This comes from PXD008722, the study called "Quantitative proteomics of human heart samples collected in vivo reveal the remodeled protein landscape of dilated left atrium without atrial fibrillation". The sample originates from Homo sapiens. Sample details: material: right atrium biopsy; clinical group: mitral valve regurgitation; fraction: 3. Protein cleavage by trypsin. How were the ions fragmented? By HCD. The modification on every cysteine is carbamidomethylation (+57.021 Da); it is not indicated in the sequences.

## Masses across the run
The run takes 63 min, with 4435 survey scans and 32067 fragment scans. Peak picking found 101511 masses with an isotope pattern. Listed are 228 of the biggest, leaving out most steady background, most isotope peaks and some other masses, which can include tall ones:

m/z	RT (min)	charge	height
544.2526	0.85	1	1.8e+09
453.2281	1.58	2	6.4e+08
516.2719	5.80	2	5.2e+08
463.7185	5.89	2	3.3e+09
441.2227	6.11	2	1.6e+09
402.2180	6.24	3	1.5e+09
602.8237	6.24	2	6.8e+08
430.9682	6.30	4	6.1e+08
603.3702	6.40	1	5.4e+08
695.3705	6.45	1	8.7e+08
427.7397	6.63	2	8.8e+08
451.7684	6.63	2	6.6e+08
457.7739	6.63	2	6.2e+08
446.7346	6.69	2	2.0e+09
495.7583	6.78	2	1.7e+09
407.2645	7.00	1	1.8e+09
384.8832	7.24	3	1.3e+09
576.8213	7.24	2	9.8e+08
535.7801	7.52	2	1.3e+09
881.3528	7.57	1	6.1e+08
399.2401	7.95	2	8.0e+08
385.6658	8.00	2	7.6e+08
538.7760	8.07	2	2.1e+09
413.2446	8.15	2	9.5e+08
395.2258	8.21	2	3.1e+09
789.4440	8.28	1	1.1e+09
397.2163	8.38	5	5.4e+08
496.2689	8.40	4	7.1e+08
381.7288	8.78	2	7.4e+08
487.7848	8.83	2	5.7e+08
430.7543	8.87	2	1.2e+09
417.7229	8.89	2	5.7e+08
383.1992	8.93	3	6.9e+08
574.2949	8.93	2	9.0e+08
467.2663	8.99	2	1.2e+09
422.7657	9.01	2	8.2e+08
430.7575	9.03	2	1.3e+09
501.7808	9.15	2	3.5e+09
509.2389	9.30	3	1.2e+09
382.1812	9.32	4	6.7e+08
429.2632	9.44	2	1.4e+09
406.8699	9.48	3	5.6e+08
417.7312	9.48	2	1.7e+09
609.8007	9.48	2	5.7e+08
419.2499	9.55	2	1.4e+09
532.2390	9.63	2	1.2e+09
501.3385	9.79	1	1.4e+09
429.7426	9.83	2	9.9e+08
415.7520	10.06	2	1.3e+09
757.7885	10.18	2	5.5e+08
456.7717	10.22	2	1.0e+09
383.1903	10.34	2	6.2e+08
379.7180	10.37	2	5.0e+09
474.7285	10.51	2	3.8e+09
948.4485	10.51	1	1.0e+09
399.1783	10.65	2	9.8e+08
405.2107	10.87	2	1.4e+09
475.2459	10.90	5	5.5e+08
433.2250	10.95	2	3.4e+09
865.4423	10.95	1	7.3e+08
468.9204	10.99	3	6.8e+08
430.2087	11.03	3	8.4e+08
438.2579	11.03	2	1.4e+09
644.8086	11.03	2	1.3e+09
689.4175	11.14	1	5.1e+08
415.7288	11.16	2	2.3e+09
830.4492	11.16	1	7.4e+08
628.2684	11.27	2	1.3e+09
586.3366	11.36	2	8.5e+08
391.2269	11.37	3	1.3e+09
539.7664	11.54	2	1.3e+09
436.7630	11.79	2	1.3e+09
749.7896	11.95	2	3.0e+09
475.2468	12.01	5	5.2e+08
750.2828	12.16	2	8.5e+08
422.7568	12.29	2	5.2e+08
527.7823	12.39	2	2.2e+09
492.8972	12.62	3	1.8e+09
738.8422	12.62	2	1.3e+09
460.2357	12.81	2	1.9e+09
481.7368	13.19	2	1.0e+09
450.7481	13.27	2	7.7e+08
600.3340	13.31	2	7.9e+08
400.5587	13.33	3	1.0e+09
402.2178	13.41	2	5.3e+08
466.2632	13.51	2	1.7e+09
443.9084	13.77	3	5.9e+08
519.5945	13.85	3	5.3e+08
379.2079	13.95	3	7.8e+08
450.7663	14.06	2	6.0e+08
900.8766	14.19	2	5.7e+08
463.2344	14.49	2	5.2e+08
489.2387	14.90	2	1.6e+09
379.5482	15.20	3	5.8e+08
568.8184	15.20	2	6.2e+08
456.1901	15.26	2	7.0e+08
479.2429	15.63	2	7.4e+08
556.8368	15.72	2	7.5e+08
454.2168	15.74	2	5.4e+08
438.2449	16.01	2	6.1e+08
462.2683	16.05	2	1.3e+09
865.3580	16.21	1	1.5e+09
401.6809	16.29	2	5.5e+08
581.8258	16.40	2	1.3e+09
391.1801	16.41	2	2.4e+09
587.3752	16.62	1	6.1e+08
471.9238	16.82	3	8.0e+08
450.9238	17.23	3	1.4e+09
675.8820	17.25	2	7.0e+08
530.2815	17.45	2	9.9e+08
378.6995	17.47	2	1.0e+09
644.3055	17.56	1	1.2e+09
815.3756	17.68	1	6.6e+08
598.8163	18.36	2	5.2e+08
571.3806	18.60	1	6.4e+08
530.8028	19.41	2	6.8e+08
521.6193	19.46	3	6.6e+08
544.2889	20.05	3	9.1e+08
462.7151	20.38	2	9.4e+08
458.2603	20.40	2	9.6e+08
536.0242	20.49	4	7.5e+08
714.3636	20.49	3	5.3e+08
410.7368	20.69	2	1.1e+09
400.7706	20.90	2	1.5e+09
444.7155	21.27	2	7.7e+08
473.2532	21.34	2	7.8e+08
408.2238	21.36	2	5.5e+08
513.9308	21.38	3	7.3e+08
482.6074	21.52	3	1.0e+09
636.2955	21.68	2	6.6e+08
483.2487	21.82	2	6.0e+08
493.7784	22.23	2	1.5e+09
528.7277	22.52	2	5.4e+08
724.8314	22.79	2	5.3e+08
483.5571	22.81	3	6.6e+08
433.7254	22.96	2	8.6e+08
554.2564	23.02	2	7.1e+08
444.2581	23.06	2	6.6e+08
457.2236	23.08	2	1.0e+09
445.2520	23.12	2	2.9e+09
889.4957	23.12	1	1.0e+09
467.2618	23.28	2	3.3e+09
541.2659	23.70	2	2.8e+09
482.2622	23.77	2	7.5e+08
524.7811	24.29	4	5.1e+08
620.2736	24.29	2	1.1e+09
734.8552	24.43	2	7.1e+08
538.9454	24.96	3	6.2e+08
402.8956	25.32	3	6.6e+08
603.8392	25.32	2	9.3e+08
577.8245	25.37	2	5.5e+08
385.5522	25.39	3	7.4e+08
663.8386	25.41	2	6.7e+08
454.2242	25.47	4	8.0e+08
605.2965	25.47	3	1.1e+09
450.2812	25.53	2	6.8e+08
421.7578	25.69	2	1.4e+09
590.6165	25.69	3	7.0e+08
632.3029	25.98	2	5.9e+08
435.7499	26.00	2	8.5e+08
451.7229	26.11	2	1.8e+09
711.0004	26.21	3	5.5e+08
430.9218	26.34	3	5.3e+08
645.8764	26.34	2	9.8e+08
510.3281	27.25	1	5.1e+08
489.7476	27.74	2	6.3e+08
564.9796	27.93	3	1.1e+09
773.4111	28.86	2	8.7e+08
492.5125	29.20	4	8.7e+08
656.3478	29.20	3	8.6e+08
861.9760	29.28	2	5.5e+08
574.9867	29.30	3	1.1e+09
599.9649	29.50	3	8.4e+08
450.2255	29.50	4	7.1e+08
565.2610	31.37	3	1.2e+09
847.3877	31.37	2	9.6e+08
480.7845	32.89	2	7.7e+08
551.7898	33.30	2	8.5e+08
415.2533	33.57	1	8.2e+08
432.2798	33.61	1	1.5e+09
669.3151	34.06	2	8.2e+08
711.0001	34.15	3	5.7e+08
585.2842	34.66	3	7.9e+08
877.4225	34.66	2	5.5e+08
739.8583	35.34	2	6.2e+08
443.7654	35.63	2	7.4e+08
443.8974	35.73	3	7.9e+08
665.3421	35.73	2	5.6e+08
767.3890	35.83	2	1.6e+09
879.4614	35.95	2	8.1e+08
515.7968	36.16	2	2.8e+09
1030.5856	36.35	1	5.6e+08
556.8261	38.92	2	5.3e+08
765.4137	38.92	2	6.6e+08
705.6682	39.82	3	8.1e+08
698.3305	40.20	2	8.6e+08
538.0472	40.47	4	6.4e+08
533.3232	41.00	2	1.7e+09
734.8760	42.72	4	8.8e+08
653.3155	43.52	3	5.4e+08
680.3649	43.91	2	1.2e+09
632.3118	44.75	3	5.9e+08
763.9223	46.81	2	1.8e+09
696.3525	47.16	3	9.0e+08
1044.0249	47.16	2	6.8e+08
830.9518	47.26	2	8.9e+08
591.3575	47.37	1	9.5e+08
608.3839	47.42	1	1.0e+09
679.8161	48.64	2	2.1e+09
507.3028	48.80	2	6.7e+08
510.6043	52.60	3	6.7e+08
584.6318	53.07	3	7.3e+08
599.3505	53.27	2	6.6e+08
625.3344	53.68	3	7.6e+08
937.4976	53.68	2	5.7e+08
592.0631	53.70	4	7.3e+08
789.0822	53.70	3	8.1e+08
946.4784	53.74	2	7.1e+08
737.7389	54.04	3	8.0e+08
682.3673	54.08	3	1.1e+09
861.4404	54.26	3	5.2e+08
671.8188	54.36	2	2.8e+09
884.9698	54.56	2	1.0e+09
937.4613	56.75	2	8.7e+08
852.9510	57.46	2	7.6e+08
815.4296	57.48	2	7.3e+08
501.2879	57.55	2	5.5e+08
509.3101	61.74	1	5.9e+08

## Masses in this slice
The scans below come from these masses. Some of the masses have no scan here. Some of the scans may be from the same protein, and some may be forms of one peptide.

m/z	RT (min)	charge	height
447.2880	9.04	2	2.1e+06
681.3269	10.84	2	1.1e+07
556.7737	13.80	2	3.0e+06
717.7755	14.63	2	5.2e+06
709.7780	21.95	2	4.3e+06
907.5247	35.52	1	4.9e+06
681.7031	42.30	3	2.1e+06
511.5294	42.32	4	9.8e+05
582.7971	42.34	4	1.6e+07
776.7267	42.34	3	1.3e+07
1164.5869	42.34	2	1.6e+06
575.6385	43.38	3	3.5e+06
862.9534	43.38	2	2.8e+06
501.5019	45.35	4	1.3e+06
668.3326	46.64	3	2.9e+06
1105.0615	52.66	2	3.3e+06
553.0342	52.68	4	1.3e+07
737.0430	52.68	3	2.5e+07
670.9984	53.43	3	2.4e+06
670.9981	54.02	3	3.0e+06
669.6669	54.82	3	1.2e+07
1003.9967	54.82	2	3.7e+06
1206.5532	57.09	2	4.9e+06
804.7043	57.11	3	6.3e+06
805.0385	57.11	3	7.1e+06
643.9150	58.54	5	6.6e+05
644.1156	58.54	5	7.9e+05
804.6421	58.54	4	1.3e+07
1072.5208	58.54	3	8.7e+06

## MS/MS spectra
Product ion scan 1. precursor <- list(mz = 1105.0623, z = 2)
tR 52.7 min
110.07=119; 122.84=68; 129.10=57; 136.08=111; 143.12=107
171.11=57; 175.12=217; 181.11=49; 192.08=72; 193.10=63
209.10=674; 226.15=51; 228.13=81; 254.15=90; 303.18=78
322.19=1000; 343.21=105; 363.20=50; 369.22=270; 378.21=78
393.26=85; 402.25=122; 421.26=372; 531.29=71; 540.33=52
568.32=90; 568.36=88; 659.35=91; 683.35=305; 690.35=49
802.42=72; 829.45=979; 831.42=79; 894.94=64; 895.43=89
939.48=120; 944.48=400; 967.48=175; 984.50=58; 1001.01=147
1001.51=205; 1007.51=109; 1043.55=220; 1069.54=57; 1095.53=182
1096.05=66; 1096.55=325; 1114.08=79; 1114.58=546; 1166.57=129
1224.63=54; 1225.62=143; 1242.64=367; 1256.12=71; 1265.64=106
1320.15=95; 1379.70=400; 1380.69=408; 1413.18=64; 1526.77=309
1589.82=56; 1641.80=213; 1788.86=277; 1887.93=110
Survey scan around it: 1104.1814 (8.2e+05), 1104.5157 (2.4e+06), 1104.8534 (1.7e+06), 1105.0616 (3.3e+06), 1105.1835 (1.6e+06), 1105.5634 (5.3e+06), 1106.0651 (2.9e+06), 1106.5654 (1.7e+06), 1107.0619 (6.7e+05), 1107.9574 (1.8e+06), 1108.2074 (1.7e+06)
Matches:
#1 AHLVFDFHQAVDGLQEVQR (0.99)
From: Adenylosuccinate synthetase isozyme 1 (ADSS1, Q8N142)
Assigned peaks: 175.12 y1; 303.18 y2; 402.25 y3; 531.29 y4; 659.35 y5; 829.45 y7; 944.48 y8; 1043.55 y9; 1114.58 y10; 1242.64 y11; 1379.70 y12; 690.35 y12^2; 1526.77 y13; 1641.80 y14; 1788.86 y15; 894.94 y15^2; 1887.93 y16; 1001.01 y17^2; 1069.54 y18^2; 209.10 b2; 322.19 b3; 421.26 b4; 568.32 b5; 683.35 b6; 967.48 b8; 1095.53 b9; 1166.57 b10; 1265.64 b11; 1224.63 y11-H2O; 1225.62 y11-NH3; 895.43 b16-H2O^2; 181.11 a2; 393.26 a4; 540.33 a5; 939.48 a8; 1096.05 p-H2O^2; 1096.55 p-NH3^2; 143.12 int. AV-CO; 171.11 int. AV; 228.13 int. VQ; 110.07 immonium H; 1001.51 y17^2 isotope; 1380.69 y12 isotope

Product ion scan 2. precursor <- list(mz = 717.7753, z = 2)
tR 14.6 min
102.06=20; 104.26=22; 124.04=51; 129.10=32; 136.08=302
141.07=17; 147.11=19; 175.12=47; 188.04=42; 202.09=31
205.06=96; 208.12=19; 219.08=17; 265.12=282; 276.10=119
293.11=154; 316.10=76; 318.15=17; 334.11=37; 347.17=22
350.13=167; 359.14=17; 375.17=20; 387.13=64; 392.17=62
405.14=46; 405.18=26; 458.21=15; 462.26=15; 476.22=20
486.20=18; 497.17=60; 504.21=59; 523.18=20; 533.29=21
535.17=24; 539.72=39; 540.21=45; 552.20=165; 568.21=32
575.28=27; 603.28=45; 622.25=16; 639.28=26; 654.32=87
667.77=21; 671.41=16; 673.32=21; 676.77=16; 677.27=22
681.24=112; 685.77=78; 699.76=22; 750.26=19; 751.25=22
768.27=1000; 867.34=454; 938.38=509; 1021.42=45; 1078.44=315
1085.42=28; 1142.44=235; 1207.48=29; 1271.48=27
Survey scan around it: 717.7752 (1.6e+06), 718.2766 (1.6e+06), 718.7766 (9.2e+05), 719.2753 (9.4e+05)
Matches:
#1 YEGM(ox)AVSECGCR (0.99)
From: Bone morphogenetic protein 10 (BMP10, O95393)
Assigned peaks: 175.12 y1; 392.17 y3; 552.20 y4; 681.24 y5; 768.27 y6; 867.34 y7; 938.38 y8; 1085.42 y9; 1142.44 y10; 1271.48 y11; 293.11 b2; 350.13 b3; 497.17 b4; 568.21 b5; 535.17 y4-NH3; 750.26 y6-H2O; 751.25 y6-NH3; 1021.42 y9-CH4SO; 1078.44 y10-CH4SO; 1207.48 y11-CH4SO; 504.21 b5-CH4SO; 603.28 b6-CH4SO; 265.12 a2; 540.21 a5; 685.77 p-CH4SO^2; 205.06 int. GM(ox); 219.08 int. M(ox)A; 276.10 int. GM(ox)A; 316.10 int. EGM(ox)-H2O; 318.15 int. M(ox)AV; 334.11 int. EGM(ox); 375.17 int. GM(ox)AV; 405.14 int. EGM(ox)A; 102.06 immonium E; 136.08 immonium Y

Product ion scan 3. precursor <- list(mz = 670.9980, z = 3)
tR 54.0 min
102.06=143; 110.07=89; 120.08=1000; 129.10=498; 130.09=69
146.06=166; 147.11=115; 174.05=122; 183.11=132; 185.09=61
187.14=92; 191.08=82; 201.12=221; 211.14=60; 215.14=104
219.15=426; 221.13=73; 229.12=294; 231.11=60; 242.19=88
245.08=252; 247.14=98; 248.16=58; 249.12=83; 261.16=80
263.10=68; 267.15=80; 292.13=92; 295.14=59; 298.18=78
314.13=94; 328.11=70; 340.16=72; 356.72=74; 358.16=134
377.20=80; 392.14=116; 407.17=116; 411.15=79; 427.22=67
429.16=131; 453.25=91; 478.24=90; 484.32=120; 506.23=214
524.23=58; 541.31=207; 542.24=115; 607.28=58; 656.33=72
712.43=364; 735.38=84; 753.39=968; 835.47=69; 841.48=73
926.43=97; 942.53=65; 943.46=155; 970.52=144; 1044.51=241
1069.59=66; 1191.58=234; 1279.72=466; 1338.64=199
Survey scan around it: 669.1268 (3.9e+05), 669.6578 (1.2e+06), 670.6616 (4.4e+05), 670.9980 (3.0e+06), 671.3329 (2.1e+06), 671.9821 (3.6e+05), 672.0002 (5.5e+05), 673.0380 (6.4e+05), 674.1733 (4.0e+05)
Matches:
#1 LDETTLFFTW(kyn)PDGHVTK (0.90)
From: Trimethyllysine dioxygenase, mitochondrial (TMLHE, Q9NVH6)
Assigned peaks: 147.11 y1; 248.16 y2; 541.31 y5; 656.33 y6; 753.39 y7; 377.20 y7^2; 943.46 y8; 1044.51 y9; 1191.58 y10; 1338.64 y11; 229.12 b2; 358.16 b3; 129.10 y1-H2O; 130.09 y1-NH3; 735.38 y7-H2O; 926.43 y8-NH3; 542.24 b5-H2O; 201.12 a2; 187.14 int. TL-CO; 215.14 int. TL; 221.13 int. FT-CO; 231.11 int. FT-H2O; 245.08 int. DE; 249.12 int. FT; 261.16 int. LF; 267.15 int. FF-CO; 292.13 int. TW(kyn); 295.14 int. FF; 407.17 int. PDGH; 506.23 int. PDGHV; 607.28 int. PDGHVT; 102.06 immonium E; 110.07 immonium H; 120.08 immonium F

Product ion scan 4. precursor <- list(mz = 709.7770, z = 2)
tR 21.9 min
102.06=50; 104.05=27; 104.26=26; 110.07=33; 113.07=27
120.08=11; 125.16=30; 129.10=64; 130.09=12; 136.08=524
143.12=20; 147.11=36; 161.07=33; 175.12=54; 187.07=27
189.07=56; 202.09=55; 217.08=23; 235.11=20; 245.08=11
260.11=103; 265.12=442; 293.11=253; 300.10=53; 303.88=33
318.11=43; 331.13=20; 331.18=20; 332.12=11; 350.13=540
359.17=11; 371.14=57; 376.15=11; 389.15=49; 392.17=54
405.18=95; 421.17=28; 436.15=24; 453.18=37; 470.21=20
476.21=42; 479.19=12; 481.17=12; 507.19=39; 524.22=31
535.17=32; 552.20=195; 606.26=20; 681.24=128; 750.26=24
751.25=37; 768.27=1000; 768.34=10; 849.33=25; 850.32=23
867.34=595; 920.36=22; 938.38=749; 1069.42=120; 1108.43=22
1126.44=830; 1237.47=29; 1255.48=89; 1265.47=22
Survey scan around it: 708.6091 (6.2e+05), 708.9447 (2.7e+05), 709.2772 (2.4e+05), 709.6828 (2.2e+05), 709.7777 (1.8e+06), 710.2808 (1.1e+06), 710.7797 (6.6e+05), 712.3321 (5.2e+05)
Against scan 2, this peptide measures about 16.00 Da lighter. Shared peaks include scan 2's b2, b3, y1, y3, y4, y5, y6 and y8. Shifted by that mass: scan 2's b4 to 481.17, y9 to 1069.42, y10 to 1126.44, y11 to 1255.48.
Matches:
#1 YEGMAVSECGCR (0.99)
From: Bone morphogenetic protein 10 (BMP10, O95393)
Assigned peaks: 175.12 y1; 392.17 y3; 552.20 y4; 681.24 y5; 768.27 y6; 938.38 y8; 1069.42 y9; 1126.44 y10; 1255.48 y11; 293.11 b2; 350.13 b3; 481.17 b4; 535.17 y4-NH3; 750.26 y6-H2O; 751.25 y6-NH3; 850.32 y7-NH3; 920.36 y8-H2O; 1108.43 y10-H2O; 1237.47 y11-H2O; 332.12 b3-H2O; 265.12 a2; 453.18 a4; 161.07 int. GM-CO; 187.07 int. EG; 189.07 int. GM; 217.08 int. SE; 260.11 int. GMA; 300.10 int. EGM-H2O; 318.11 int. EGM; 359.17 int. GMAV; 389.15 int. EGMA; 102.06 immonium E; 104.05 immonium M; 136.08 immonium Y

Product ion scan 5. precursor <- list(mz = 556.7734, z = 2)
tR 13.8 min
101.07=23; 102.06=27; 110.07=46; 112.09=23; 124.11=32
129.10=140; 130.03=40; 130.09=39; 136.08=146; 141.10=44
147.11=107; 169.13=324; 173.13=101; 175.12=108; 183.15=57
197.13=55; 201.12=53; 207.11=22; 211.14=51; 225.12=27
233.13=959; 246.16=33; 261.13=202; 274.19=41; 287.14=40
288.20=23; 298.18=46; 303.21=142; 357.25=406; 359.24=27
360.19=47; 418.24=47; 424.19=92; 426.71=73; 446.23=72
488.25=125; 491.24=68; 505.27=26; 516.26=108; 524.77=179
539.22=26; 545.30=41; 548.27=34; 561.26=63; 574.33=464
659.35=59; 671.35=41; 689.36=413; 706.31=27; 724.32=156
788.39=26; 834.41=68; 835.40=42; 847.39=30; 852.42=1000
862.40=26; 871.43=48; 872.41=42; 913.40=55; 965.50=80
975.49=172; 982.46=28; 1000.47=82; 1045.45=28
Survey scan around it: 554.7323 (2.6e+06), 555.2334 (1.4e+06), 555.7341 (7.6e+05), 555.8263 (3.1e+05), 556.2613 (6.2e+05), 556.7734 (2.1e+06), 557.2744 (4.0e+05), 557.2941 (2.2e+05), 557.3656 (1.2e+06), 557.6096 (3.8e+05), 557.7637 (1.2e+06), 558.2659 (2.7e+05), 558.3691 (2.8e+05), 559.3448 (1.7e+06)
Matches:
#1 M(ox)IYDGVDRK (0.99)
From: Bone morphogenetic protein 10 (BMP10, O95393)
Assigned peaks: 147.11 y1; 303.21 y2; 418.24 y3; 574.33 y5; 689.36 y6; 852.42 y7; 426.71 y7^2; 965.50 y8; 261.13 b2; 424.19 b3; 539.22 b4; 129.10 y1-H2O; 130.09 y1-NH3; 671.35 y6-H2O; 834.41 y7-H2O; 835.40 y7-NH3; 197.13 b2-CH4SO; 360.19 b3-CH4SO; 233.13 a2; 524.77 p-CH4SO^2; 112.09 immonium R-NH3; 136.08 immonium Y

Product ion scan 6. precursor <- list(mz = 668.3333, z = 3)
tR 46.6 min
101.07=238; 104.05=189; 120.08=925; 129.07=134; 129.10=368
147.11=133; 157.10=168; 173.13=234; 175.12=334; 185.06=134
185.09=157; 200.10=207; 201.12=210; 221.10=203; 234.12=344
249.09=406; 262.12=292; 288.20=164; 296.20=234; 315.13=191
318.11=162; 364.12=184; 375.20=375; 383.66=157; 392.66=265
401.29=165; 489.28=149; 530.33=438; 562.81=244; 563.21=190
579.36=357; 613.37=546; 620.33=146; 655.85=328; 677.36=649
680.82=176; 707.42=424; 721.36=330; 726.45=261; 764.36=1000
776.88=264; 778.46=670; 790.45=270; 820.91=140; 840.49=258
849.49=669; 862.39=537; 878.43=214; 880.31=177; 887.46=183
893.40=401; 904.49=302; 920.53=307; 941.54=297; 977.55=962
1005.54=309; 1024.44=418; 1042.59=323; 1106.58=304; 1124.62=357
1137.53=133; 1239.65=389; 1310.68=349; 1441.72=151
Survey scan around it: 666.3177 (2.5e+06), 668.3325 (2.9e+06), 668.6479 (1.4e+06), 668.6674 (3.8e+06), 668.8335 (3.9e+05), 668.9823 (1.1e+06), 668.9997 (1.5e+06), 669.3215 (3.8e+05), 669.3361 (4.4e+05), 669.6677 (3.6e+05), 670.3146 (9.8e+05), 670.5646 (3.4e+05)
Matches:
#1 NN(deam)KDSHSLTTNIM(ox)EILR (0.50)
#2 N(deam)NKDSHSLTTNIM(ox)EILR (0.50)
The peaks do not settle the modification site.
From: Fibrinogen alpha chain (FGA, P02671)
Assigned peaks (top candidate): 175.12 y1; 288.20 y2; 401.29 y3; 530.33 y4; 677.36 y5; 790.45 y6; 904.49 y7; 1005.54 y8; 1106.58 y9; 887.46 y15^2; 392.66 b7^2; 613.37 y5-CH4SO; 726.45 y6-CH4SO; 840.49 y7-CH4SO; 941.54 y8-CH4SO; 1042.59 y9-CH4SO; 383.66 b7-H2O^2; 104.05 immonium M

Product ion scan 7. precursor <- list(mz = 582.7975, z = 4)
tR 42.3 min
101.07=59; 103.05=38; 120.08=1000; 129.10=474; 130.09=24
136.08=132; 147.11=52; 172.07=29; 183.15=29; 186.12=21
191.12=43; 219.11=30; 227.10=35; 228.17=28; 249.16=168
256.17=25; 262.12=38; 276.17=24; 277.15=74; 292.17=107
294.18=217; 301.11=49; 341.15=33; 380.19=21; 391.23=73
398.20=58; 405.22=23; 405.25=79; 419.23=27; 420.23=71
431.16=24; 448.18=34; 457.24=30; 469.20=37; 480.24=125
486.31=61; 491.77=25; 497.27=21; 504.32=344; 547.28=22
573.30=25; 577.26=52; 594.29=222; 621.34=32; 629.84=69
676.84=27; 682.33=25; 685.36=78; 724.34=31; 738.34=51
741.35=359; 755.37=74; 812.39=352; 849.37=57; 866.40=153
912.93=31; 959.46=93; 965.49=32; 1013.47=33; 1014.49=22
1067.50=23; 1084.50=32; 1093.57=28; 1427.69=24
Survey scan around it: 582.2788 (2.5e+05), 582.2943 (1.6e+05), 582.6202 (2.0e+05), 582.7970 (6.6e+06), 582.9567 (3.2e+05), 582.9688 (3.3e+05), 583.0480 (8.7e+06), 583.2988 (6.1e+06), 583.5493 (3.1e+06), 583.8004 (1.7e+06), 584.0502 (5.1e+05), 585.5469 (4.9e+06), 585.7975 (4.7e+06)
Matches:
#1 LYKVPDGKPENQFAFNGEFK (0.99)
From: Inorganic pyrophosphatase 2, mitochondrial (PPA2, Q9H2U2)
Assigned peaks: 147.11 y1; 294.18 y2; 480.24 y4; 594.29 y5; 741.35 y6; 812.39 y7; 959.46 y8; 912.93 y16^2; 277.15 b2; 405.25 b3; 504.32 b4; 685.36 b12^2; 457.24 b12^3; 129.10 y1-H2O; 130.09 y1-NH3; 276.17 y2-H2O; 405.22 y3-H2O; 577.26 y5-NH3; 486.31 b4-H2O; 676.84 b12-NH3^2; 249.16 a2; 172.07 int. NG; 186.12 int. GK; 191.12 int. FA-CO; 219.11 int. FA; 227.10 int. PE; 228.17 int. KV; 262.12 int. FN; 292.17 int. YK; 301.11 int. NGE; 341.15 int. PEN; 391.23 int. YKV; 398.20 int. PDGK; 448.18 int. FNGE; 469.20 int. PENQ; 101.07 immonium Q; 120.08 immonium F; 136.08 immonium Y

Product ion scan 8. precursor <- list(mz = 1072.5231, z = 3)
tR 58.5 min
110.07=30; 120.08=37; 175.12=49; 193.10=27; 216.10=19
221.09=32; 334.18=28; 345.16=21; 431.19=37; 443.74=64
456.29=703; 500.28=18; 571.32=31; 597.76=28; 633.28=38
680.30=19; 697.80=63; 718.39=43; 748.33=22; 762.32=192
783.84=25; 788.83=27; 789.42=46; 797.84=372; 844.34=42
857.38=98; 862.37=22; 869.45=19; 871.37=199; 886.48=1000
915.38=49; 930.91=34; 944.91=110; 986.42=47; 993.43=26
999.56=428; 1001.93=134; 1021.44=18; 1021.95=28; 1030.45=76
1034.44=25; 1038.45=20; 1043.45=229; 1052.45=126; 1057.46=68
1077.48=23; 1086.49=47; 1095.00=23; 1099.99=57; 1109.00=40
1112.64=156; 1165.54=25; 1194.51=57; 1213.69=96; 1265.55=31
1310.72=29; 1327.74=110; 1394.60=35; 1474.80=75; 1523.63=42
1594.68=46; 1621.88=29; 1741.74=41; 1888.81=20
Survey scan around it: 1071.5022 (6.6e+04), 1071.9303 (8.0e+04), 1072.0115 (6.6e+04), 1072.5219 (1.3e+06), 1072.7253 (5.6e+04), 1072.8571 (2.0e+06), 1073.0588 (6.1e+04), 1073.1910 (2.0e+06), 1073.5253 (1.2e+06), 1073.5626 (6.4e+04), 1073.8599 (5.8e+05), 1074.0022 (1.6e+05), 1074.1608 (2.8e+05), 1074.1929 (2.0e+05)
Matches:
#1 GYLEDEHAAAHAEEAFFNTILPAFDPALR (0.99)
From: C->U-editing enzyme APOBEC-2 (APOBEC2, Q9Y235)
Assigned peaks: 175.12 y1; 456.29 y4; 571.32 y5; 718.39 y6; 789.42 y7; 886.48 y8; 443.74 y8^2; 999.56 y9; 500.28 y9^2; 1112.64 y10; 1213.69 y11; 1327.74 y12; 1474.80 y13; 1621.88 y14; 221.09 b2; 334.18 b3; 844.34 b7; 915.38 b8; 986.42 b9; 1057.46 b10; 1194.51 b11; 597.76 b11^2; 1265.55 b12; 633.28 b12^2; 1394.60 b13; 697.80 b13^2; 1523.63 b14; 762.32 b14^2; 1594.68 b15; 797.84 b15^2; 1741.74 b16; 871.37 b16^2; 1888.81 b17; 944.91 b17^2; 1001.93 b18^2; 1052.45 b19^2; 1109.00 b20^2; 1165.54 b21^2; 869.45 y8-NH3; 1310.72 y12-NH3; 788.83 b15-H2O^2; 862.37 b16-H2O^2; 993.43 b18-NH3^2; 1043.45 b19-H2O^2; 1099.99 b20-H2O^2; 193.10 a2; 216.10 int. NT; 431.19 int. PAFD; 110.07 immonium H; 120.08 immonium F

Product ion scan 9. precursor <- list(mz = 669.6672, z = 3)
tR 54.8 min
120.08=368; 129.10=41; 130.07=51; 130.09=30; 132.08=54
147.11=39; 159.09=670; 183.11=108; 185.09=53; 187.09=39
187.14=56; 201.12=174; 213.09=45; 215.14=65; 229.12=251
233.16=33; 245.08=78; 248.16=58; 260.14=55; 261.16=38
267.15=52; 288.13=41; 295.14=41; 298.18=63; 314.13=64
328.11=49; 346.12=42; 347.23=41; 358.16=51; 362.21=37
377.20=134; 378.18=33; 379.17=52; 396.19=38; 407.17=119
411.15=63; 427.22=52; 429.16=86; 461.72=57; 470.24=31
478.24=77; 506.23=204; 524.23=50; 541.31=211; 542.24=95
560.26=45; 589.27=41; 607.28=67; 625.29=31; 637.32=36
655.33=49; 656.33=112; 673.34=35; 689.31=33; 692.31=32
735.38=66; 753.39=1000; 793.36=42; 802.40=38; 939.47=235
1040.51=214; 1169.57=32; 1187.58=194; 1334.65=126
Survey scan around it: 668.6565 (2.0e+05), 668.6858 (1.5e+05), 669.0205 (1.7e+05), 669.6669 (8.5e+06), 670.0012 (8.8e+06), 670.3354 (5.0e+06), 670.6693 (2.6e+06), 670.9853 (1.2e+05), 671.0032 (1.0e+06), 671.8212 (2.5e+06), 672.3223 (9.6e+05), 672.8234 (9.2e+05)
Against scan 3, this peptide measures about 3.99 Da lighter. The peaks in common include that scan's b2, b3, y1, y2, y5, y6, y7 and y7^2. Moved by the same mass: scan 3's y8 to 939.47, y9 to 1040.51, y10 to 1187.58, y11 to 1334.65.
Matches:
#1 LDETTLFFTWPDGHVTK (0.99)
From: Trimethyllysine dioxygenase, mitochondrial (TMLHE, Q9NVH6)
Assigned peaks: 147.11 y1; 248.16 y2; 347.23 y3; 541.31 y5; 656.33 y6; 753.39 y7; 377.20 y7^2; 939.47 y8; 470.24 y8^2; 1040.51 y9; 1187.58 y10; 1334.65 y11; 229.12 b2; 358.16 b3; 560.26 b5; 673.34 b6; 129.10 y1-H2O; 130.09 y1-NH3; 735.38 y7-H2O; 461.72 y8-NH3^2; 1169.57 y10-H2O; 542.24 b5-H2O; 655.33 b6-H2O; 802.40 b7-H2O; 201.12 a2; 185.09 int. PD-CO; 187.14 int. TL-CO; 213.09 int. PD; 215.14 int. TL; 233.16 int. LF-CO; 245.08 int. DE; 260.14 int. TW-CO; 261.16 int. LF; 267.15 int. FF-CO; 288.13 int. TW; 295.14 int. FF; 328.11 int. DET-H2O; 346.12 int. DET; 362.21 int. TLF; 378.18 int. FFT-H2O; 396.19 int. FFT; 407.17 int. PDGH; 506.23 int. PDGHV; 607.28 int. PDGHVT; 120.08 immonium F; 159.09 immonium W

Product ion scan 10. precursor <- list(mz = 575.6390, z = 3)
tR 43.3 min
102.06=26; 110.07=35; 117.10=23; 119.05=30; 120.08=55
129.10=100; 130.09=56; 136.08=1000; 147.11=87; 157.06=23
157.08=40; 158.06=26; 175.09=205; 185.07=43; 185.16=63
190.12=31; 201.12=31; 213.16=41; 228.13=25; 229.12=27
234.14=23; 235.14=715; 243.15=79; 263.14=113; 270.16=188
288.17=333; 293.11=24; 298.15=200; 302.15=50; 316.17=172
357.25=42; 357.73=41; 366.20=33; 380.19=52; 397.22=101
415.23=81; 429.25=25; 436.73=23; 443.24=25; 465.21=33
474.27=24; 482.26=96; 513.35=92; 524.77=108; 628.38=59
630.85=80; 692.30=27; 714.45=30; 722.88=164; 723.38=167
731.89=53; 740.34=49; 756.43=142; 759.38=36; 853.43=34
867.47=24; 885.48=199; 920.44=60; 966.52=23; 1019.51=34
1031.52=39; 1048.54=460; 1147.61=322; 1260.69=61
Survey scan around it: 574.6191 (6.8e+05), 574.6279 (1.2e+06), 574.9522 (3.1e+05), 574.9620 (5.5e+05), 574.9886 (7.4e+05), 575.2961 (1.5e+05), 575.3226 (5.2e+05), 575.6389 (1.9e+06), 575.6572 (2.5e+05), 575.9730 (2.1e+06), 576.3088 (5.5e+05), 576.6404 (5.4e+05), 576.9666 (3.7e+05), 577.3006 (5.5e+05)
Matches:
#1 YVW(ox)LVYEQDRPLK (0.90)
From: Phosphatidylethanolamine-binding protein 1 (PEBP1, P30086)
Assigned peaks: 147.11 y1; 357.25 y3; 513.35 y4; 628.38 y5; 756.43 y6; 885.48 y7; 443.24 y7^2; 1048.54 y8; 524.77 y8^2; 1147.61 y9; 1260.69 y10; 630.85 y10^2; 731.89 y11^2; 263.14 b2; 465.21 b3; 129.10 y1-H2O; 130.09 y1-NH3; 867.47 y7-H2O; 1031.52 y8-NH3; 722.88 y11-H2O^2; 235.14 a2; 185.16 int. LV-CO; 213.16 int. LV; 288.17 int. W(ox)L-CO; 293.11 int. YE; 302.15 int. VW(ox); 316.17 int. W(ox)L; 415.23 int. VW(ox)L; 102.06 immonium E; 136.08 immonium Y; 723.38 y11-H2O^2 isotope

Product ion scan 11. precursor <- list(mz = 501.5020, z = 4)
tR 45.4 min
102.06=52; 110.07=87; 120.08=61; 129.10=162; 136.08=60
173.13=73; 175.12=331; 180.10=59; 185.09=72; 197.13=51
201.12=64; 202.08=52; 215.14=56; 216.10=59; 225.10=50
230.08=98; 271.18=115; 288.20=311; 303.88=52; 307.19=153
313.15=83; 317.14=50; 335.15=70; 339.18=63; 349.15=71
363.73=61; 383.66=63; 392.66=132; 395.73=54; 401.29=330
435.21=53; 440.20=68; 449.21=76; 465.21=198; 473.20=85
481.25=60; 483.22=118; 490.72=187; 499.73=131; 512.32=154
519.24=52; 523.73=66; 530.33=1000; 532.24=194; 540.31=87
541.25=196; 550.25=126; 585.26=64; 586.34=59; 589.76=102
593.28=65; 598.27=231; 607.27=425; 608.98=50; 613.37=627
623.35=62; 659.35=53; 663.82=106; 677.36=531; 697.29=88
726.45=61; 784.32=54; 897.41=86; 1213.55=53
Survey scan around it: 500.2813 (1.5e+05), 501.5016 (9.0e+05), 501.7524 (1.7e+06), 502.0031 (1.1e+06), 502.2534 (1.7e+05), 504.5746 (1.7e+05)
Matches:
#1 N(deam)NKDSHSLTTNIM(ox)EILR (0.55)
#2 NN(deam)KDSHSLTTNIM(ox)EILR (0.40)
The peaks do not settle the modification site.
From: Fibrinogen alpha chain (FGA, P02671)
Assigned peaks (top candidate): 175.12 y1; 288.20 y2; 401.29 y3; 530.33 y4; 677.36 y5; 339.18 y5^2; 395.73 y6^2; 230.08 b2; 473.20 b4; 697.29 b6; 349.15 b6^2; 784.32 b7; 392.66 b7^2; 897.41 b8; 449.21 b8^2; 499.73 b9^2; 550.25 b10^2; 1213.55 b11; 607.27 b11^2; 663.82 b12^2; 271.18 y2-NH3; 512.32 y4-H2O; 613.37 y5-CH4SO; 659.35 y5-H2O; 307.19 y5-CH4SO^2; 726.45 y6-CH4SO; 363.73 y6-CH4SO^2; 383.66 b7-H2O^2; 440.20 b8-H2O^2; 490.72 b9-H2O^2; 541.25 b10-H2O^2; 598.27 b11-H2O^2; 202.08 a2; 173.13 int. SL-CO; 197.13 int. LT-H2O; 201.12 int. SL; 215.14 int. LT; 216.10 int. TN; 225.10 int. SH; 317.14 int. TTN; 102.06 immonium E; 110.07 immonium H

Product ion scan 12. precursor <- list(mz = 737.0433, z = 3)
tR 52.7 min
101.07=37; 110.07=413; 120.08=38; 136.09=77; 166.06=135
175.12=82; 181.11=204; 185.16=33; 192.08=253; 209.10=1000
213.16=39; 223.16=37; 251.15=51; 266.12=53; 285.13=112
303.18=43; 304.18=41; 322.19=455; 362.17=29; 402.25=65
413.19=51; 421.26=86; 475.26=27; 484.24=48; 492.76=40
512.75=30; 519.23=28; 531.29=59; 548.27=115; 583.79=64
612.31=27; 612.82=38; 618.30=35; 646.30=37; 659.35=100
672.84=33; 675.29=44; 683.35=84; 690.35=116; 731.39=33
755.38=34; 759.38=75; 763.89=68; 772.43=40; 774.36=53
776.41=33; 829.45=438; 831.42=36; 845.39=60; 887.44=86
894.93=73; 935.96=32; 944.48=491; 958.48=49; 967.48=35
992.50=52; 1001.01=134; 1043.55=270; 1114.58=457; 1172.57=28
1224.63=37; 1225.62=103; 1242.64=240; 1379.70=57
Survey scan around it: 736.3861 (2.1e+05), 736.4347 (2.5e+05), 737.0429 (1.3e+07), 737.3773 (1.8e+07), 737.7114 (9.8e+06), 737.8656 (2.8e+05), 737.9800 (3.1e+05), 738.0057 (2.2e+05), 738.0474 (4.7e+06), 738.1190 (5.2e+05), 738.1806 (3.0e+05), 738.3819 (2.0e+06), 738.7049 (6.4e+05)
The same neutral mass as scan 1, at another charge and at about the same time. Recurring here: that scan's y8, y9, y10, y11, y12, y12^2, y15^2 and y17^2.
Matches:
#1 AHLVFDFHQAVDGLQEVQR (0.99)
From: Adenylosuccinate synthetase isozyme 1 (ADSS1, Q8N142)
Assigned peaks: 175.12 y1; 303.18 y2; 402.25 y3; 531.29 y4; 659.35 y5; 772.43 y6; 829.45 y7; 944.48 y8; 1043.55 y9; 1114.58 y10; 1242.64 y11; 1379.70 y12; 690.35 y12^2; 763.89 y13^2; 894.93 y15^2; 1001.01 y17^2; 209.10 b2; 322.19 b3; 421.26 b4; 683.35 b6; 967.48 b8; 484.24 b8^2; 548.27 b9^2; 583.79 b10^2; 1224.63 y11-H2O; 1225.62 y11-NH3; 612.82 y11-H2O^2; 755.38 y13-NH3^2; 935.96 y16-NH3^2; 992.50 y17-NH3^2; 304.18 b3-H2O; 181.11 a2; 185.16 int. LV-CO; 213.16 int. LV; 223.16 int. HL-CO; 251.15 int. HL; 266.12 int. HQ; 285.13 int. FH; 362.17 int. VFD; 413.19 int. FHQ; 475.26 int. LVFD; 101.07 immonium Q; 110.07 immonium H; 120.08 immonium F

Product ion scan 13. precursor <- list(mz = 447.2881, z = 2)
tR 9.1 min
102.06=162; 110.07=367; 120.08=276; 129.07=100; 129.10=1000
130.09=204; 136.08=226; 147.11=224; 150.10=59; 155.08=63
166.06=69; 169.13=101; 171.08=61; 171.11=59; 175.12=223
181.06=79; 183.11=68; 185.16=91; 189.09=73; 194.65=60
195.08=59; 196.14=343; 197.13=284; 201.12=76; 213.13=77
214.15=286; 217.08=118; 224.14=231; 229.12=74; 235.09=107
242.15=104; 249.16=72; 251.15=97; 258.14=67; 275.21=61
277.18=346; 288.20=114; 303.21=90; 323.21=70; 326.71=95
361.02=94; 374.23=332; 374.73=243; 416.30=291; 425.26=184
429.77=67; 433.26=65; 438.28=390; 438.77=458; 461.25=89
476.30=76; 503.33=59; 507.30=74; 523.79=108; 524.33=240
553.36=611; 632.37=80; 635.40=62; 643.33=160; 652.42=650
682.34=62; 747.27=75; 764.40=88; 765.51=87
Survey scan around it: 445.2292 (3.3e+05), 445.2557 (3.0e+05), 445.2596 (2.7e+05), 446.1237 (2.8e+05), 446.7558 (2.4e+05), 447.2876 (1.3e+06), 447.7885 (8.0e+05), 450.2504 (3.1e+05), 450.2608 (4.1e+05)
Matches:
#1 QLVHLRK (0.99)
From: Charged multivesicular body protein 2b (CHMP2B, Q9UQN3)
Assigned peaks: 147.11 y1; 303.21 y2; 416.30 y3; 553.36 y4; 277.18 y4^2; 652.42 y5; 326.71 y5^2; 765.51 y6; 242.15 b2; 374.23 b6^2; 129.10 y1-H2O; 130.09 y1-NH3; 635.40 y5-NH3; 224.14 b2-H2O; 323.21 b3-H2O; 461.25 b4-NH3; 214.15 a2; 438.28 p-H2O^2; 438.77 p-NH3^2; 251.15 int. HL; 110.07 immonium H

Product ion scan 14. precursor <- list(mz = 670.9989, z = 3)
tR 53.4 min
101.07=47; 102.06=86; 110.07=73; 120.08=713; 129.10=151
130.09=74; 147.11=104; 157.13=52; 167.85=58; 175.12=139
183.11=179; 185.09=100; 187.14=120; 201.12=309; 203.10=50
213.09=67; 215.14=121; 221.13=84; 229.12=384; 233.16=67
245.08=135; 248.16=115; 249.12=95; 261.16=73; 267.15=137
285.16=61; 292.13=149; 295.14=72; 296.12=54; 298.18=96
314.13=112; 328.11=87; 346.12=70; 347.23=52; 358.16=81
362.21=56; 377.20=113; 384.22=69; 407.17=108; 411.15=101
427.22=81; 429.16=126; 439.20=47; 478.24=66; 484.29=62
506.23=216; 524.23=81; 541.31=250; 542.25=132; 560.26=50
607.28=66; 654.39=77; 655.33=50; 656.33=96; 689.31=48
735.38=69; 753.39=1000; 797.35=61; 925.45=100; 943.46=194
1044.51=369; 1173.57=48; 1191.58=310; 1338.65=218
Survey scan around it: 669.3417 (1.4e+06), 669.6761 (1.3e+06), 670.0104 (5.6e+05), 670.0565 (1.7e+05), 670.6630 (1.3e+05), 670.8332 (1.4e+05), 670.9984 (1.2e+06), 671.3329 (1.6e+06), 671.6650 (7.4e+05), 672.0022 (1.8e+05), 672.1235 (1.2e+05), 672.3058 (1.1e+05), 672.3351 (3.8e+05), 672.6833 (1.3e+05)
The same precursor as scan 3. The peaks in common include that scan's y5, y6, y7, y7^2, y8, y9, y10 and y11.
Matches:
#1 LDETTLFFTW(kyn)PDGHVTK (0.90)
From: Trimethyllysine dioxygenase, mitochondrial (TMLHE, Q9NVH6)
Assigned peaks: 147.11 y1; 248.16 y2; 347.23 y3; 484.29 y4; 541.31 y5; 656.33 y6; 753.39 y7; 377.20 y7^2; 943.46 y8; 1044.51 y9; 1191.58 y10; 1338.65 y11; 229.12 b2; 358.16 b3; 560.26 b5; 129.10 y1-H2O; 130.09 y1-NH3; 735.38 y7-H2O; 925.45 y8-H2O; 1173.57 y10-H2O; 542.25 b5-H2O; 655.33 b6-H2O; 201.12 a2; 185.09 int. PD-CO; 187.14 int. TL-CO; 203.10 int. TT; 213.09 int. PD; 215.14 int. TL; 221.13 int. FT-CO; 233.16 int. LF-CO; 245.08 int. DE; 249.12 int. FT; 261.16 int. LF; 267.15 int. FF-CO; 292.13 int. TW(kyn); 295.14 int. FF; 328.11 int. DET-H2O; 346.12 int. DET; 362.21 int. TLF; 407.17 int. PDGH; 439.20 int. FTW(kyn); 506.23 int. PDGHV; 607.28 int. PDGHVT; 102.06 immonium E; 110.07 immonium H; 120.08 immonium F

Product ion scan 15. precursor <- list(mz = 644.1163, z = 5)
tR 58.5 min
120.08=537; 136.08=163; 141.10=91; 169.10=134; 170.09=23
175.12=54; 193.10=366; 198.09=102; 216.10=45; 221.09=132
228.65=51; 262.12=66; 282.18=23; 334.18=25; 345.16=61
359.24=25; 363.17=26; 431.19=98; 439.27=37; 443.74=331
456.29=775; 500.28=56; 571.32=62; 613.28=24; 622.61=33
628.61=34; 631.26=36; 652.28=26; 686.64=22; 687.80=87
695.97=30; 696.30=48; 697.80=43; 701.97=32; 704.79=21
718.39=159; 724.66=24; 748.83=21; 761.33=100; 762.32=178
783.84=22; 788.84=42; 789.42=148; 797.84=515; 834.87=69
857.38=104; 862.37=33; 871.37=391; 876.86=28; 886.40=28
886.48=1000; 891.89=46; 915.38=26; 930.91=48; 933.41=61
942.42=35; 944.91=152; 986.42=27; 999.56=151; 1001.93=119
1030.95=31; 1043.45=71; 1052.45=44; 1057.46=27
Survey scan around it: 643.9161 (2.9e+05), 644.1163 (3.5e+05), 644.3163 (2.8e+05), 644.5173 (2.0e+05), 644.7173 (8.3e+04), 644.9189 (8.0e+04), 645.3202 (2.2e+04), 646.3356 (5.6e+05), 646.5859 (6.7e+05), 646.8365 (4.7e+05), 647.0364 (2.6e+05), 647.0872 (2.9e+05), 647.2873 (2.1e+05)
Matches:
#1 GYLEDEHAAAHAEEAFFNTILPAFDPALR picked at isotope +1 (0.99)
From: C->U-editing enzyme APOBEC-2 (APOBEC2, Q9Y235)
Assigned peaks: 175.12 y1; 359.24 y3; 456.29 y4; 228.65 y4^2; 571.32 y5; 718.39 y6; 789.42 y7; 886.48 y8; 443.74 y8^2; 999.56 y9; 500.28 y9^2; 221.09 b2; 334.18 b3; 915.38 b8; 986.42 b9; 1057.46 b10; 697.80 b13^2; 762.32 b14^2; 797.84 b15^2; 871.37 b16^2; 944.91 b17^2; 1001.93 b18^2; 1052.45 b19^2; 701.97 b19^3; 439.27 y4-NH3; 788.84 b15-H2O^2; 862.37 b16-H2O^2; 1043.45 b19-H2O^2; 193.10 a2; 141.10 int. PA-CO; 169.10 int. PA; 198.09 int. NT-H2O; 216.10 int. NT; 262.12 int. FN; 282.18 int. LPA; 345.16 int. FNT-H2O; 363.17 int. FNT; 431.19 int. PAFD; 120.08 immonium F; 136.08 immonium Y

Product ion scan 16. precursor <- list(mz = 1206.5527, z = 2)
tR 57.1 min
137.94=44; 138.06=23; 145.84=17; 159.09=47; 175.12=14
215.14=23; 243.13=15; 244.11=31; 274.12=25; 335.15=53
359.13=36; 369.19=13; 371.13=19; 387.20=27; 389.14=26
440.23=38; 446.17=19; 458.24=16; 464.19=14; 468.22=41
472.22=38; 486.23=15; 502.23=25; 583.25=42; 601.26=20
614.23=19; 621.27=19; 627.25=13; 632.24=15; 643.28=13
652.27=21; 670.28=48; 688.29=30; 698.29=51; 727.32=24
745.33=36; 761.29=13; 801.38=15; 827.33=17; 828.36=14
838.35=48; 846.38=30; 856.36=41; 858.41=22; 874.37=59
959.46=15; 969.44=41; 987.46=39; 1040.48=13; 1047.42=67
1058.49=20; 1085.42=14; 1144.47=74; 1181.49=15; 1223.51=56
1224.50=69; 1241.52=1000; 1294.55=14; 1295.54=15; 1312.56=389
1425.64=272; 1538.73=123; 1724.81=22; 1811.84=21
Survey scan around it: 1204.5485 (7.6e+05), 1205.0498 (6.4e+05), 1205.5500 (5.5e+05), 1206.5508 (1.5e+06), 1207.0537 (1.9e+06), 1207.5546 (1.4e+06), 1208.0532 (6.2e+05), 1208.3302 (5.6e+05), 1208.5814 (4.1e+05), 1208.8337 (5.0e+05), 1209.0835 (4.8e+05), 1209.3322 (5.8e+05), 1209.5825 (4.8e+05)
Matches:
#1 EIGWDSWIIAPPGYEAYECR (0.99)
From: Bone morphogenetic protein 10 (BMP10, O95393)
Assigned peaks: 175.12 y1; 335.15 y2; 464.19 y3; 627.25 y4; 698.29 y5; 827.33 y6; 1047.42 y8; 1144.47 y9; 1241.52 y10; 621.27 y10^2; 1312.56 y11; 1425.64 y12; 1538.73 y13; 1724.81 y14; 1811.84 y15; 243.13 b2; 486.23 b4; 601.26 b5; 688.29 b6; 874.37 b7; 987.46 b8; 1223.51 y10-H2O; 1224.50 y10-NH3; 1294.55 y11-H2O; 1295.54 y11-NH3; 468.22 b4-H2O; 583.25 b5-H2O; 670.28 b6-H2O; 856.36 b7-H2O; 969.44 b8-H2O; 215.14 a2; 458.24 a4; 846.38 a7; 959.46 a8; 244.11 int. GW; 274.12 int. SW; 359.13 int. GWD; 369.19 int. SWI-H2O; 371.13 int. WDS-H2O; 387.20 int. SWI; 389.14 int. WDS; 446.17 int. GWDS; 472.22 int. IGWD; 502.23 int. DSWI; 159.09 immonium W

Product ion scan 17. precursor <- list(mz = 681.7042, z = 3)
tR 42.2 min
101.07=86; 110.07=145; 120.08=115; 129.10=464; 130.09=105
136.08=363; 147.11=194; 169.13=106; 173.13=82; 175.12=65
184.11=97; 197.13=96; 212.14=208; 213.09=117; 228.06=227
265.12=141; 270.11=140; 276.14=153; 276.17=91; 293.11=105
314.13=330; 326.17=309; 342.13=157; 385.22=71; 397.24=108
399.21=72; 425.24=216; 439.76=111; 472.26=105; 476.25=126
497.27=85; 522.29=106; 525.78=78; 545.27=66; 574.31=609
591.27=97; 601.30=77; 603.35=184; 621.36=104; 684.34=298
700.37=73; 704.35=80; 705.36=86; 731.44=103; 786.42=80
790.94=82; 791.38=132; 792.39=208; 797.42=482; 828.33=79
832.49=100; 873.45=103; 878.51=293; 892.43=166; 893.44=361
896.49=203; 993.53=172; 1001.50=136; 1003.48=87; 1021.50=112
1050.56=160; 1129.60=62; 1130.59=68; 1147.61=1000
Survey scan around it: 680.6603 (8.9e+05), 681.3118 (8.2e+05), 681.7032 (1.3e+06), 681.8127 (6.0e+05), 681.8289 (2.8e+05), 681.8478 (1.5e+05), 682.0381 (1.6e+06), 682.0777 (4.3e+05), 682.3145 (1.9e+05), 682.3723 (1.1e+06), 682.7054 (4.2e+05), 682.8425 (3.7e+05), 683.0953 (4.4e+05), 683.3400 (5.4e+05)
Matches:
#1 M(ox)KPVPDLVPGN(deam)FKSQLQK (0.98)
From: Fibrinogen alpha chain (FGA, P02671)
Assigned peaks: 147.11 y1; 603.35 y5; 731.44 y6; 878.51 y7; 439.76 y7^2; 1147.61 y10; 574.31 y10^2; 786.42 y14^2; 276.14 b2; 472.26 b4; 684.34 b6; 797.42 b7; 399.21 b7^2; 896.49 b8; 993.53 b9; 497.27 b9^2; 1050.56 b10; 525.78 b10^2; 129.10 y1-H2O; 130.09 y1-NH3; 1129.60 y10-H2O; 212.14 b2-CH4SO; 832.49 b8-CH4SO; 169.13 int. PV-CO; 197.13 int. PV; 213.09 int. PD; 270.11 int. PGN(deam); 326.17 int. PDL; 425.24 int. VPDL; 522.29 int. PVPDL; 545.27 int. PGN(deam)FK; 621.36 int. PVPDLV; 101.07 immonium Q; 120.08 immonium F; 1130.59 y10-H2O isotope

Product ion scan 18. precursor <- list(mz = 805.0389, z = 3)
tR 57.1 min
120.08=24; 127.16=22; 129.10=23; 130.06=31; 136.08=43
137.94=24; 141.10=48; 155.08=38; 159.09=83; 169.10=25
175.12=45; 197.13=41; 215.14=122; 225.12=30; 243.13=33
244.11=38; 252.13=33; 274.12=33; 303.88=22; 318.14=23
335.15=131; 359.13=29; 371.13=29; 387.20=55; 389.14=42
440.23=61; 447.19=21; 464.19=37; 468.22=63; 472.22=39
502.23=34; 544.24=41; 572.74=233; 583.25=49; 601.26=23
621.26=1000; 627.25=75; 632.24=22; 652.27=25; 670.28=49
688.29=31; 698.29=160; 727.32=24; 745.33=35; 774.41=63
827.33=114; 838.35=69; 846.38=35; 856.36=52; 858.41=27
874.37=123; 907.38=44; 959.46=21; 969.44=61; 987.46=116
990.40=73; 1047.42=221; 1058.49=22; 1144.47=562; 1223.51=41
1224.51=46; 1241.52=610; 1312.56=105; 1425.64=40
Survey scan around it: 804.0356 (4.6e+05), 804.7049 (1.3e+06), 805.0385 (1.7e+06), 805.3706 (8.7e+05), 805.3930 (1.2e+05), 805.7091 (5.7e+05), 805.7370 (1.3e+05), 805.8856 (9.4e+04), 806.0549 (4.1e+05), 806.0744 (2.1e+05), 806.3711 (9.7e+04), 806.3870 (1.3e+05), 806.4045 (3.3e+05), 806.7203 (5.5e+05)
Matches:
#1 EIGWDSWIIAPPGYEAYECR picked at isotope +1 (0.99)
From: Bone morphogenetic protein 10 (BMP10, O95393)
Assigned peaks: 175.12 y1; 335.15 y2; 464.19 y3; 627.25 y4; 698.29 y5; 827.33 y6; 990.40 y7; 1047.42 y8; 1144.47 y9; 572.74 y9^2; 1241.52 y10; 621.26 y10^2; 1312.56 y11; 1425.64 y12; 243.13 b2; 601.26 b5; 688.29 b6; 874.37 b7; 987.46 b8; 1223.51 y10-H2O; 1224.51 y10-NH3; 225.12 b2-H2O; 468.22 b4-H2O; 583.25 b5-H2O; 670.28 b6-H2O; 856.36 b7-H2O; 969.44 b8-H2O; 215.14 a2; 846.38 a7; 959.46 a8; 141.10 int. AP-CO; 155.08 int. PG; 169.10 int. AP; 244.11 int. GW; 252.13 int. PPG; 274.12 int. SW; 318.14 int. PGY; 359.13 int. GWD; 371.13 int. WDS-H2O; 387.20 int. SWI; 389.14 int. WDS; 447.19 int. PGYE; 472.22 int. IGWD; 502.23 int. DSWI; 544.24 int. PPGYE; 136.08 immonium Y; 159.09 immonium W

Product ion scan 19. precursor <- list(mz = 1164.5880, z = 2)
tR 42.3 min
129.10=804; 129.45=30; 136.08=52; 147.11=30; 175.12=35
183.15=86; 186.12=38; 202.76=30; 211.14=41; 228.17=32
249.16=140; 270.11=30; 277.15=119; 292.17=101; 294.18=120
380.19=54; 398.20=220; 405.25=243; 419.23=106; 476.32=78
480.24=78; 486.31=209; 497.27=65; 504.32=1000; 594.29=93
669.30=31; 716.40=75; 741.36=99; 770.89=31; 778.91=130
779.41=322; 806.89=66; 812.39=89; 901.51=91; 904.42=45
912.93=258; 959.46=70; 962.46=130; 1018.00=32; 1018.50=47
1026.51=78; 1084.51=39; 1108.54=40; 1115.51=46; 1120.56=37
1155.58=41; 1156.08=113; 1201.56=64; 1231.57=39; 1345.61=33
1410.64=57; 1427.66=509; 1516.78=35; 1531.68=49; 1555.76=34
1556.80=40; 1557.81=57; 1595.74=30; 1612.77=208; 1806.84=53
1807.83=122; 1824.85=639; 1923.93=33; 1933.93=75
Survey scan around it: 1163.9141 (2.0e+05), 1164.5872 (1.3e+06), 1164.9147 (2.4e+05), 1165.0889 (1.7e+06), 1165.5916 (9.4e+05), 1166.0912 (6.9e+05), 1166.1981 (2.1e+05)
Same neutral mass as scan 7, in a different charge state and at about the same time. Shared peaks include scan 7's y1, y2, y4, y5, y6, y7, y8 and y16^2.
Matches:
#1 LYKVPDGKPENQFAFNGEFK (0.99)
From: Inorganic pyrophosphatase 2, mitochondrial (PPA2, Q9H2U2)
Assigned peaks: 147.11 y1; 294.18 y2; 480.24 y4; 594.29 y5; 741.36 y6; 812.39 y7; 959.46 y8; 1201.56 y10; 1427.66 y12; 1555.76 y13; 1612.77 y14; 806.89 y14^2; 1824.85 y16; 912.93 y16^2; 1923.93 y17; 962.46 y17^2; 1026.51 y18^2; 277.15 b2; 405.25 b3; 504.32 b4; 716.40 b6; 901.51 b8; 1516.78 b13; 1018.00 b18^2; 129.10 y1-H2O; 1410.64 y12-NH3; 1595.74 y14-NH3; 1806.84 y16-H2O; 1807.83 y16-NH3; 904.42 y16-NH3^2; 486.31 b4-H2O; 249.16 a2; 476.32 a4; 1155.58 p-H2O^2; 1156.08 p-NH3^2; 186.12 int. GK; 228.17 int. KV; 270.11 int. PDG; 292.17 int. YK; 398.20 int. PDGK; 136.08 immonium Y; 1018.50 b18^2 isotope

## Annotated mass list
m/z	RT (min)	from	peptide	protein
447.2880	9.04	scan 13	QLVHLRK	CHMP2B
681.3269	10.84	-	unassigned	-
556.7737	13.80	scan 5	M(ox)IYDGVDRK	BMP10
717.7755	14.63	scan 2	YEGM(ox)AVSECGCR	BMP10
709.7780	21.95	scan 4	YEGMAVSECGCR	BMP10
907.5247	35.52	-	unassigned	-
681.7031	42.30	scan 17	M(ox)KPVPDLVPGN(deam)FKSQLQK	FGA
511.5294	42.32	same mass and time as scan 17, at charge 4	M(ox)KPVPDLVPGN(deam)FKSQLQK	FGA
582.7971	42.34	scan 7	LYKVPDGKPENQFAFNGEFK	PPA2
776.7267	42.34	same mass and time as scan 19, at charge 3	LYKVPDGKPENQFAFNGEFK	PPA2
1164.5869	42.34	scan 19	LYKVPDGKPENQFAFNGEFK	PPA2
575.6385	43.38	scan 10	YVW(ox)LVYEQDRPLK	PEBP1
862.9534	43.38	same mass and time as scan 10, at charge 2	YVW(ox)LVYEQDRPLK	PEBP1
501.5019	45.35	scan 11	N(deam)NKDSHSLTTNIM(ox)EILR (site uncertain)	FGA
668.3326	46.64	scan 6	NN(deam)KDSHSLTTNIM(ox)EILR (site uncertain)	FGA
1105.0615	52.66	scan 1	AHLVFDFHQAVDGLQEVQR	ADSS1
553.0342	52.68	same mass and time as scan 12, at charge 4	AHLVFDFHQAVDGLQEVQR	ADSS1
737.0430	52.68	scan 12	AHLVFDFHQAVDGLQEVQR	ADSS1
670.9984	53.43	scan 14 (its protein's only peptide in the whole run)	LDETTLFFTW(kyn)PDGHVTK	TMLHE (rests on one peptide)
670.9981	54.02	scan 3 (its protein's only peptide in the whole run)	LDETTLFFTW(kyn)PDGHVTK	TMLHE (rests on one peptide)
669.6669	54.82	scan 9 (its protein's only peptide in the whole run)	LDETTLFFTWPDGHVTK	TMLHE (rests on one peptide)
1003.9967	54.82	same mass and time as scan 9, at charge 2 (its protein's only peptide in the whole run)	LDETTLFFTWPDGHVTK	TMLHE (rests on one peptide)
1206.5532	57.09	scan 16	EIGWDSWIIAPPGYEAYECR	BMP10
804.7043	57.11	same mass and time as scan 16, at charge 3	EIGWDSWIIAPPGYEAYECR	BMP10
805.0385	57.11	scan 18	EIGWDSWIIAPPGYEAYECR picked at isotope +1	BMP10
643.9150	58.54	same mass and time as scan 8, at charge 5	GYLEDEHAAAHAEEAFFNTILPAFDPALR	APOBEC2
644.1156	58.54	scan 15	GYLEDEHAAAHAEEAFFNTILPAFDPALR picked at isotope +1	APOBEC2
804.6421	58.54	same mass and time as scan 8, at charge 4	GYLEDEHAAAHAEEAFFNTILPAFDPALR	APOBEC2
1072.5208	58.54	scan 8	GYLEDEHAAAHAEEAFFNTILPAFDPALR	APOBEC2

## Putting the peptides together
- Scans 2, 4, 5, 16 and 18: 3 peptides of Bone morphogenetic protein 10 (BMP10, O95393). These scans cover residues 156-164, 334-353 and 413-424 of its 424 residues.
- Scans 6, 11 and 17: 2 peptides of Fibrinogen alpha chain (FGA, P02671). These scans cover residues 98-114 and 226-243 of its 866 residues.